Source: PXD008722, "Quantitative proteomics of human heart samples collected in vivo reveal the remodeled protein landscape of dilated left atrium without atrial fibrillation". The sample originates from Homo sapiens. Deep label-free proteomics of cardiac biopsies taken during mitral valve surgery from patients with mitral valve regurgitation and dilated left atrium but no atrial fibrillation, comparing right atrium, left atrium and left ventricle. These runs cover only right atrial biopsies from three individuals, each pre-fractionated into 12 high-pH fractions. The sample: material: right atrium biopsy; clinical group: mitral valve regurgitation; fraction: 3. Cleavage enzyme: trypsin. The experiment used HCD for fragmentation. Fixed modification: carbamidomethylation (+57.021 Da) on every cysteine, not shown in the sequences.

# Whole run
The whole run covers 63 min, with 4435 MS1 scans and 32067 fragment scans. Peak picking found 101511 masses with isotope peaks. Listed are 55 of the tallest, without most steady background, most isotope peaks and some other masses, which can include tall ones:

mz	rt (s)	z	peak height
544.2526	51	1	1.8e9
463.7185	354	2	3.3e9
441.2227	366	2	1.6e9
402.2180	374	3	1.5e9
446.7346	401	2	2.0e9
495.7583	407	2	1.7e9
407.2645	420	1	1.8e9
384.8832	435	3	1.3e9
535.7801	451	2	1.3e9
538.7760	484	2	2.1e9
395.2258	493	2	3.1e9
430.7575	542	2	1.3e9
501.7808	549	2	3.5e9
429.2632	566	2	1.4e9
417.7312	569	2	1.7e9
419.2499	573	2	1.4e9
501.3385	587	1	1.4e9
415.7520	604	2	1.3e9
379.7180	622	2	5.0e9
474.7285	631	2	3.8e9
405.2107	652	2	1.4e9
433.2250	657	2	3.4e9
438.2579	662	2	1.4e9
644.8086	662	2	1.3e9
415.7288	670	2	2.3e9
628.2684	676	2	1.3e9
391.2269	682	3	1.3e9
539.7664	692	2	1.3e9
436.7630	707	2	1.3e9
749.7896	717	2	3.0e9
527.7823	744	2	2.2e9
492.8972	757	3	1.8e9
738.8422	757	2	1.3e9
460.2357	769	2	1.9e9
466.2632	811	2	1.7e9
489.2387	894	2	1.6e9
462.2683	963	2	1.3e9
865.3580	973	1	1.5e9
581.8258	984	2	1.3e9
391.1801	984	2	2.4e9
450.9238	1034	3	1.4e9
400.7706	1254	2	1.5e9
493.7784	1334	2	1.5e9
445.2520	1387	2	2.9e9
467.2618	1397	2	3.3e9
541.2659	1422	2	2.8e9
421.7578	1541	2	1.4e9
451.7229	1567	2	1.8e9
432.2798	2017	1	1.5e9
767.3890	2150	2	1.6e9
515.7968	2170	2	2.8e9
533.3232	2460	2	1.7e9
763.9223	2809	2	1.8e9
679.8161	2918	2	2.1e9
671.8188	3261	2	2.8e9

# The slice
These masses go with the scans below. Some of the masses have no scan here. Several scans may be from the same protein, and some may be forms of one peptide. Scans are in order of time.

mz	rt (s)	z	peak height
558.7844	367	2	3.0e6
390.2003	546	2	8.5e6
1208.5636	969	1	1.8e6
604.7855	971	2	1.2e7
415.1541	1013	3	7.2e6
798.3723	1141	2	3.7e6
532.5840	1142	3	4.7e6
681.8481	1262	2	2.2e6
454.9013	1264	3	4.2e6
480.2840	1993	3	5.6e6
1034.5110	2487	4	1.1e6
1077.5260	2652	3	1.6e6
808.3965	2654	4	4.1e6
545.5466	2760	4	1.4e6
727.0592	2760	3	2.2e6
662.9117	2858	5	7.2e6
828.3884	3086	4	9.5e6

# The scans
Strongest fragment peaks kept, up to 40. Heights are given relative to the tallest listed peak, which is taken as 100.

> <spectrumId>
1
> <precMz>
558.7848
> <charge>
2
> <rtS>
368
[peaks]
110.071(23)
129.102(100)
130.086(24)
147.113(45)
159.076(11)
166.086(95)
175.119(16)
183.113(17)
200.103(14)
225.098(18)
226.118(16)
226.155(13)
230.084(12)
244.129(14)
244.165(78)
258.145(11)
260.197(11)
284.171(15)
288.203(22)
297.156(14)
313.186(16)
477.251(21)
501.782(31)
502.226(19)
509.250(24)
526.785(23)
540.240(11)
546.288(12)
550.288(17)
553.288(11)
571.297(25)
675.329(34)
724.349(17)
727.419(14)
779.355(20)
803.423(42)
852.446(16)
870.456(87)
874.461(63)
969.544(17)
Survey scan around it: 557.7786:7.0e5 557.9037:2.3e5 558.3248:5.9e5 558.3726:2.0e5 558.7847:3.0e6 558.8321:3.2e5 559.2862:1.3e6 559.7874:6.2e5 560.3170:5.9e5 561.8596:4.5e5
First choice: VM[+15.9949]GGGKPW[+3.9949]HK
Match confidence: fairly high, 90%
Other possibilities: none close
Peak assignments: 110.071 [immonium H], 129.102 [y1-H2O], 130.086 [y1-NH3], 147.113 [y1], 183.113 [b2-CH4SO], 284.171 [y2], 297.156 [b4-CH4SO], 477.251 [y9-CH4SO^2], 509.250 [y9^2], 526.785 [p-CH4SO^2], 553.288 [y4-H2O], 571.297 [y4], 870.456 [y8]

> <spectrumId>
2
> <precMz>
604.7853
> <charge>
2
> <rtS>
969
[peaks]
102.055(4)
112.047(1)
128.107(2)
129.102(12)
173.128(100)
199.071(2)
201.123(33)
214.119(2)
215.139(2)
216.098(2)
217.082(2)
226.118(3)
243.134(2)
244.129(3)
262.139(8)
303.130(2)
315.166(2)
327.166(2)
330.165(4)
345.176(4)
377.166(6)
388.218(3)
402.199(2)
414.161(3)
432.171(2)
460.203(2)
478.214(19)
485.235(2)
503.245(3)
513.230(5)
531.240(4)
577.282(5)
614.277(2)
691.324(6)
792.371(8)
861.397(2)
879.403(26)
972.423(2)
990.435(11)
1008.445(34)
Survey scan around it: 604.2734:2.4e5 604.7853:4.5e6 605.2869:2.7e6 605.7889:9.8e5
First choice: SLESTNVTDKD
Match confidence: high, 99%
Other possibilities: none close
Peak assignments: 102.055 [immonium E], 173.128 [a2], 199.071 [ES-H2O internal], 201.123 [b2], 214.119 [NV internal], 215.139 [LE-CO internal], 216.098 [TN internal], 217.082 [ES internal], 243.134 [LE internal], 244.129 [y2-H2O], 262.139 [y2], 303.130 [STN internal], 315.166 [TNV internal], 327.166 [TDK-H2O internal], 330.165 [b3], 345.176 [TDK internal], 377.166 [y3], 402.199 [STNV internal], 432.171 [ESTN internal], 460.203 [y4-H2O], 478.214 [y4], 577.282 [y5], 614.277 [b6-H2O], 691.324 [y6], 792.371 [y7], 861.397 [y8-H2O], 879.403 [y8], 990.435 [y9-H2O], 1008.445 [y9]

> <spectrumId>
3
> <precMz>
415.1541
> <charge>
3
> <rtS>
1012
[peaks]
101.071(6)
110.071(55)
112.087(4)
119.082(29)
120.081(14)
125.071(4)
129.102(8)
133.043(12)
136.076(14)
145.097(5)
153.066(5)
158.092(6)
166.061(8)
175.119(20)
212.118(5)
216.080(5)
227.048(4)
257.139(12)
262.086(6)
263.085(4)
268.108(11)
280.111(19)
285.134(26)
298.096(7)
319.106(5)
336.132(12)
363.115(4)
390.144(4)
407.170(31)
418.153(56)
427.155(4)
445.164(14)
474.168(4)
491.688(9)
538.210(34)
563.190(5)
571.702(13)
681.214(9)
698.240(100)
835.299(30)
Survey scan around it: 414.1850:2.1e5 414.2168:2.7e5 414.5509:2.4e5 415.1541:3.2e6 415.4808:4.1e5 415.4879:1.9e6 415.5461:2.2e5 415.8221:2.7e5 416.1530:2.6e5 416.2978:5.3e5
First choice: none found

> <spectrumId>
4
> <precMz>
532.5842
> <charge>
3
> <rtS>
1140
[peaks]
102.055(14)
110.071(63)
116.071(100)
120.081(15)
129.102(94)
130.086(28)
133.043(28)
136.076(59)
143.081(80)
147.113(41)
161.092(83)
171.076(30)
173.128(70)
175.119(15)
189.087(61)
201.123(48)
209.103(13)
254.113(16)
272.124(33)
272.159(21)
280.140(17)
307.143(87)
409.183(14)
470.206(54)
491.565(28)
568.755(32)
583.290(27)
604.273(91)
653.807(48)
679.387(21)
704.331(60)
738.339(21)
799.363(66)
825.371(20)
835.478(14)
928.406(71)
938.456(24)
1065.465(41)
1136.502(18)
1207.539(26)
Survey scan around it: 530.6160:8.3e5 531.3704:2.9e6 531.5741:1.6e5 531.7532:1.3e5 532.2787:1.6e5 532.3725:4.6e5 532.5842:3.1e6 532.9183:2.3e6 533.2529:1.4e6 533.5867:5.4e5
First choice: STTVAAHESEIYCK
Match confidence: high, 99%
Other possibilities: none close
Peak assignments: 102.055 [immonium E], 110.071 [immonium H], 129.102 [y1-H2O], 130.086 [y1-NH3], 133.043 [immonium C(cam)], 136.076 [immonium Y], 143.081 [AA internal], 147.113 [y1], 161.092 [a2], 171.076 [b2-H2O], 173.128 [TV-CO internal], 189.087 [b2], 201.123 [TV internal], 209.103 [AH internal], 272.124 [b3-H2O], 272.159 [TVA internal], 280.140 [AAH internal], 307.143 [y2], 409.183 [AAHE internal], 470.206 [y3], 568.755 [y9^2], 583.290 [y4], 604.273 [y10^2], 653.807 [y11^2], 704.331 [y12^2], 799.363 [y6], 928.406 [y7], 1065.465 [y8], 1136.502 [y9], 1207.539 [y10]

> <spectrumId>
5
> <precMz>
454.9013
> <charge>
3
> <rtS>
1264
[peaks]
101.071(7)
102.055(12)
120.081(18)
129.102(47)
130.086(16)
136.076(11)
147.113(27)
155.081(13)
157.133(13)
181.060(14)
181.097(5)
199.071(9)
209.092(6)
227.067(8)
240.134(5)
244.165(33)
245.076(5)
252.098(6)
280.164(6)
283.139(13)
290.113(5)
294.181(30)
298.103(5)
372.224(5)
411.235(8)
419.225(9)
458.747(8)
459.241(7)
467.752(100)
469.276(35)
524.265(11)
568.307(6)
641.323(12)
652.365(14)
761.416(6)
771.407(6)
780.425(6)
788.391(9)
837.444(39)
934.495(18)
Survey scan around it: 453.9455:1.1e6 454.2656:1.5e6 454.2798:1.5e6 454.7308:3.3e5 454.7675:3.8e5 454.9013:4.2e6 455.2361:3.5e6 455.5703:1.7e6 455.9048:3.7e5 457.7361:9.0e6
First choice: EDALPGQKTEFK
Match confidence: high, 99%
Other possibilities: none close
Peak assignments: 101.071 [immonium Q], 102.055 [a1], 120.081 [immonium F], 129.102 [y1-H2O], 130.086 [y1-NH3], 147.113 [y1], 155.081 [PG internal], 227.067 [b2-H2O], 245.076 [b2], 283.139 [PGQ internal], 294.181 [y2], 298.103 [b3-H2O], 411.235 [PGQK internal], 419.225 [y7^2], 458.747 [y8-H2O^2], 459.241 [y8-NH3^2], 467.752 [y8^2], 524.265 [y4], 641.323 [PGQKTE internal], 652.365 [y5], 780.425 [y6], 837.444 [y7], 934.495 [y8]

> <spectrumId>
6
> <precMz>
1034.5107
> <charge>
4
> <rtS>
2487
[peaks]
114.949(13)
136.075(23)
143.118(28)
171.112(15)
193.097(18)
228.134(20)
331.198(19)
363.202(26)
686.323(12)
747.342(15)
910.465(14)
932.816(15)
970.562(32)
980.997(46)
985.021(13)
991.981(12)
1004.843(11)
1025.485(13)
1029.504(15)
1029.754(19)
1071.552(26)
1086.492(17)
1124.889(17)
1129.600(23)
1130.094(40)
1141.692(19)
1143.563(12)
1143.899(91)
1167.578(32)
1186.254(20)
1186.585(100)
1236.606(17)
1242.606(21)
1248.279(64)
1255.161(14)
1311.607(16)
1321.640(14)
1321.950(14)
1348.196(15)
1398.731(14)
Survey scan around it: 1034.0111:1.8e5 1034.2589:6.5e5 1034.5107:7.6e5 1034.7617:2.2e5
First choice: GIGYGQGAGCLSTDTGEHLGLQFQQSPKPARSVTTSN[+0.9840]PSK isolated at M+2
Match confidence: low, 45%
Other possibilities: GIGYGQGAGCLSTDTGEHLGLQFQQ[+0.9840]SPKPARSVTTSNPSK isolated at M+2, very low, 15%; GIGYGQGAGCLSTDTGEHLGLQFQQSPKPARSVTTSNPSK isolated at M+3, very low, 15%; GIGYGQGAGCLSTDTGEHLGLQFQ[+0.9840]QSPKPARSVTTSNPSK isolated at M+2, very low, 10%; another sequence or form, very low, 15%
Peak assignments under the best match: 136.075 [immonium Y], 143.118 [a2], 171.112 [b2], 228.134 [b3], 331.198 [y3], 686.323 [b8-H2O], 932.816 [y26^3], 1004.843 [y28^3], 1029.504 [p-H2O^4], 1029.754 [p-NH3^4], 1071.552 [y30^3], 1124.889 [y31^3], 1130.094 [y21^2], 1143.899 [y32^3], 1167.578 [y33^3], 1186.585 [y34^3], 1248.279 [y36^3], 1255.161 [y23^2], 1321.640 [y38^3], 1348.196 [y25^2], 1398.731 [y26^2]

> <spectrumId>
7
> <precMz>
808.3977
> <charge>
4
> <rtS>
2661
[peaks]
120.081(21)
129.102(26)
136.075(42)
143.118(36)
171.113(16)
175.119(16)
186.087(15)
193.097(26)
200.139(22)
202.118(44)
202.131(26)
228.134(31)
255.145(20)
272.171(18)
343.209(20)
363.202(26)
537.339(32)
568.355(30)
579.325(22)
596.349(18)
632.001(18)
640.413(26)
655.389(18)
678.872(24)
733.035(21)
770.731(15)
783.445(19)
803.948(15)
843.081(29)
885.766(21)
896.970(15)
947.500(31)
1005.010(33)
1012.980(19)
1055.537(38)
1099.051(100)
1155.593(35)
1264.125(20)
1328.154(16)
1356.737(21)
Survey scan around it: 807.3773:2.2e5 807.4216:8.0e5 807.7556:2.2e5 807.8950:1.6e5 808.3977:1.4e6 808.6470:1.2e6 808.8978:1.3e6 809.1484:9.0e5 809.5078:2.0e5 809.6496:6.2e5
First choice: GIGYGQGAGCLSTDTGEHLGLQFQQSPKPAR
Match confidence: high, 99%
Other possibilities: none close
Peak assignments: 120.081 [immonium F], 136.075 [immonium Y], 143.118 [a2], 171.113 [b2], 175.119 [y1], 186.087 [GQ internal], 200.139 [a3], 228.134 [b3], 343.209 [y3], 568.355 [y5], 632.001 [y17^3], 655.389 [y6], 678.872 [y12^2], 733.035 [y20^3], 770.731 [y21^3], 783.445 [y7], 803.948 [y14^2], 843.081 [y23^3], 885.766 [y25^3], 896.970 [y16^2], 947.500 [y17^2], 1005.010 [y18^2], 1055.537 [y19^2], 1099.051 [y20^2], 1155.593 [y21^2], 1264.125 [y23^2], 1328.154 [y25^2], 1356.737 [y12]

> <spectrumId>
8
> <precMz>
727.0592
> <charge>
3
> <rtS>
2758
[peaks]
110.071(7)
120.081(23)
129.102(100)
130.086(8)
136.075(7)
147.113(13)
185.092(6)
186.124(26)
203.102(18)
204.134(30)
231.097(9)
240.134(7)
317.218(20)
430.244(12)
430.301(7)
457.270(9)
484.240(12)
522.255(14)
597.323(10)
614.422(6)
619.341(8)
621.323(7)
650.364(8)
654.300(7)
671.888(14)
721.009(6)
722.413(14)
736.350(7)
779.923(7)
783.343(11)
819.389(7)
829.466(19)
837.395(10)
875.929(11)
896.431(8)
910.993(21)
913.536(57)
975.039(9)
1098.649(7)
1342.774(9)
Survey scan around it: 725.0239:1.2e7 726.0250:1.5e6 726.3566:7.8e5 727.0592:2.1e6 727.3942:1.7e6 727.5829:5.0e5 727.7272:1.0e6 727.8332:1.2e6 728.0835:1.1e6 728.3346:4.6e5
First choice: TEKYVDTPFGKPSDALILGK
Match confidence: high, 99%
Other possibilities: none close
Peak assignments: 120.081 [immonium F], 129.102 [y1-H2O], 130.086 [y1-NH3], 136.075 [immonium Y], 147.113 [y1], 185.092 [PS internal], 186.124 [y2-H2O], 203.102 [a2], 204.134 [y2], 231.097 [b2], 317.218 [y3], 430.244 [PFGK internal], 430.301 [y4], 457.270 [y9^2], 484.240 [PSDAL internal], 522.255 [b4], 597.323 [PSDALI internal], 614.422 [y6], 621.323 [b5], 650.364 [y18^3], 671.888 [y13^2], 722.413 [y14^2], 736.350 [b6], 779.923 [y15^2], 819.389 [b7-H2O], 829.466 [y16^2], 837.395 [b7], 910.993 [y17^2], 913.536 [y9], 975.039 [y18^2], 1098.649 [y11], 1342.774 [y13]

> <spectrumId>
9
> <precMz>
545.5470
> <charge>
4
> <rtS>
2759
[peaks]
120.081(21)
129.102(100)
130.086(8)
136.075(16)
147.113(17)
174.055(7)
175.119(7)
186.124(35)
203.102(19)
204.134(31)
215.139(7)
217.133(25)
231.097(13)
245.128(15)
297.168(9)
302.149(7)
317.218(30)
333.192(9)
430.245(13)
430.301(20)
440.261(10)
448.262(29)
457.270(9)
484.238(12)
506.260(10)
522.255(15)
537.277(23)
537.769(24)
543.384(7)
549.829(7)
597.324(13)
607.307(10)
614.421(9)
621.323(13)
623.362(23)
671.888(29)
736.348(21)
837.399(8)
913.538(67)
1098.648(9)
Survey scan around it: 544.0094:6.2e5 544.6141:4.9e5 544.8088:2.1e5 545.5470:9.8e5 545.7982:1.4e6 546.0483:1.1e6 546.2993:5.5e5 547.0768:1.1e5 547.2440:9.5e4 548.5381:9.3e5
The same neutral mass as scan 8, at another charge and at about the same time. Recurring here: scan 8's y2, y3, y4, y6, y9, y9^2, y11 and y13^2.
First choice: TEKYVDTPFGKPSDALILGK
Match confidence: high, 99%
Other possibilities: none close
Peak assignments: 120.081 [immonium F], 129.102 [y1-H2O], 130.086 [y1-NH3], 136.075 [immonium Y], 147.113 [y1], 186.124 [y2-H2O], 203.102 [a2], 204.134 [y2], 217.133 [PF-CO internal], 231.097 [b2], 245.128 [PF internal], 302.149 [PFG internal], 317.218 [y3], 333.192 [FGK internal], 430.245 [PFGK internal], 430.301 [y4], 448.262 [y13^3], 457.270 [y9^2], 484.238 [PSDAL internal], 506.260 [KYVD internal], 522.255 [b4], 543.384 [y5], 549.829 [y11^2], 597.324 [PSDALI internal], 614.421 [y6], 621.323 [b5], 623.362 [y12^2], 671.888 [y13^2], 736.348 [b6], 837.399 [b7], 913.538 [y9], 1098.648 [y11]

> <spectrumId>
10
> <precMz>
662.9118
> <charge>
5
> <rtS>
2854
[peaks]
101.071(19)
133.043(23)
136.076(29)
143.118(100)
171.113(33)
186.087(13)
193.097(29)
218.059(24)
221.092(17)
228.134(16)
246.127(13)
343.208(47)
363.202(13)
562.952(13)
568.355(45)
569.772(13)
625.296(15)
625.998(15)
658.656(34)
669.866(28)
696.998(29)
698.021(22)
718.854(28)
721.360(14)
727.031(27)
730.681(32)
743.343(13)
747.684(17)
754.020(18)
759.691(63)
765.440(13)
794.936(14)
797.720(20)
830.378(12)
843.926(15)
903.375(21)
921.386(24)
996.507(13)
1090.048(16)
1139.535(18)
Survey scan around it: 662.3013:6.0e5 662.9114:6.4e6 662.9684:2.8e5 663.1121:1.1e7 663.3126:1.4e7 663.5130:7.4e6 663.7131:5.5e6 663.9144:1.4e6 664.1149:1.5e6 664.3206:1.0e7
Relative to scan 7, the neutral mass is about 79.96 Da heavier. Recurring here: that scan's b2, b3, y3 and y5. Moved by the same mass, divided by the ion's charge: that scan's y12^2 to 718.854, y14^2 to 843.926, y17^3 to 658.656, y20^3 to 759.691.
First choice: GIGYGQGAGCLSTDTGEHLGLQFQQS[+79.9663]PKPAR
Match confidence: fairly high, 85%
Other possibilities: another sequence or form, very low, 15%
Peak assignments: 101.071 [immonium Q], 133.043 [immonium C(cam)], 136.076 [immonium Y], 143.118 [a2], 171.113 [b2], 186.087 [GQ internal], 193.097 [GY-CO internal], 218.059 [GC internal], 221.092 [GY internal], 228.134 [b3], 343.208 [y3], 562.952 [y14^3], 568.355 [y5], 569.772 [y9^2], 658.656 [y17^3], 669.866 [y12-H3PO4^2], 696.998 [y18^3], 718.854 [y12^2], 730.681 [y19^3], 743.343 [b9-H2O], 759.691 [y20^3], 765.440 [y7-H3PO4], 794.936 [y14-H3PO4^2], 843.926 [y14^2], 903.375 [b10-H2O], 921.386 [b10], 1090.048 [y20-H3PO4^2]

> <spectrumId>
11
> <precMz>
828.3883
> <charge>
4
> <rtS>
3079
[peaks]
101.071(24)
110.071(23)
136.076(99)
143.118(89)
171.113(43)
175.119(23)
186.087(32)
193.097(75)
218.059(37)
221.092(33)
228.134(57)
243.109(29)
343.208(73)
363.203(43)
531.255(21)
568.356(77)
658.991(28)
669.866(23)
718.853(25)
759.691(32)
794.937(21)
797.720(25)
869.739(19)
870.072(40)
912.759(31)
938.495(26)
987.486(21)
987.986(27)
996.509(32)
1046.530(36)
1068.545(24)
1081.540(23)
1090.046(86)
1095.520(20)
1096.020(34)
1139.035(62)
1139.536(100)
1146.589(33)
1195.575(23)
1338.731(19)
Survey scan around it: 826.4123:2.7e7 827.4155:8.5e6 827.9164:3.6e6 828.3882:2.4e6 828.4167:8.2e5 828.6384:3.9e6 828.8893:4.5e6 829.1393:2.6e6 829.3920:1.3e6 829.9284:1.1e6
Same neutral mass as scan 10, at another charge, but 4 min later. Shared peaks include that scan's b2, b3, y3, y5, y12^2 and y20^3.
First choice: GIGYGQGAGCLSTDTGEHLGLQFQQS[+79.9663]PKPAR
Match confidence: medium, 80%
Other possibilities: another sequence or form, very low, 20%
Peak assignments: 101.071 [immonium Q], 110.071 [immonium H], 136.076 [immonium Y], 143.118 [a2], 171.113 [b2], 175.119 [y1], 186.087 [GQ internal], 193.097 [GY-CO internal], 218.059 [GC internal], 221.092 [GY internal], 228.134 [b3], 243.109 [GQG internal], 343.208 [y3], 568.356 [y5], 669.866 [y12-H3PO4^2], 718.853 [y12^2], 759.691 [y20^3], 794.937 [y14-H3PO4^2], 869.739 [y23^3], 870.072 [y23^3 isotope], 938.495 [y17-H3PO4^2], 987.486 [y17^2], 987.986 [y17^2 isotope], 1046.530 [y19-H3PO4^2], 1090.046 [y20-H3PO4^2], 1095.520 [y19^2], 1096.020 [y19^2 isotope], 1139.035 [y20^2], 1139.536 [y20^2 isotope], 1146.589 [y21-H3PO4^2], 1195.575 [y21^2], 1338.731 [y12-H3PO4]

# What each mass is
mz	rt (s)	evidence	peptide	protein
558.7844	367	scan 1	VM[+15.9949]GGGKPW[+3.9949]HK	CSRP3
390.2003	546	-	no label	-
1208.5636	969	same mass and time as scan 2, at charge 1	SLESTNVTDKD	CSRP3
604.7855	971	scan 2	SLESTNVTDKD	CSRP3
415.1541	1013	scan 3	no label	-
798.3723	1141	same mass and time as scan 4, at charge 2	STTVAAHESEIYCK	CSRP3
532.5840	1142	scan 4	STTVAAHESEIYCK	CSRP3
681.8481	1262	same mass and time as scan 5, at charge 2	EDALPGQKTEFK	BSG
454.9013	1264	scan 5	EDALPGQKTEFK	BSG
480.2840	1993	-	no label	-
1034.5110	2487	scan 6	GIGYGQGAGCLSTDTGEHLGLQFQQSPKPARSVTTSN[+0.9840]PSK isolated at M+2 (uncertain)	CSRP3
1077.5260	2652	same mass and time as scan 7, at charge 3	GIGYGQGAGCLSTDTGEHLGLQFQQSPKPAR	CSRP3
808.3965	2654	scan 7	GIGYGQGAGCLSTDTGEHLGLQFQQSPKPAR	CSRP3
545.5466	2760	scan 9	TEKYVDTPFGKPSDALILGK	MTAP
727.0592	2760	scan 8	TEKYVDTPFGKPSDALILGK	MTAP
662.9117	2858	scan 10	GIGYGQGAGCLSTDTGEHLGLQFQQS[+79.9663]PKPAR	CSRP3
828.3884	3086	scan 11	GIGYGQGAGCLSTDTGEHLGLQFQQS[+79.9663]PKPAR (uncertain)	CSRP3, if the peptide is right

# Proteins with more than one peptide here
- Scans 1, 2, 4, 6, 7 and 10: 5 peptides of Cysteine and glycine-rich protein 3 (CSRP3, P50461). These scans cover residues 46-59, 70-109, 133-142 and 153-163 of its 194 residues. Scan 11 may belong here too.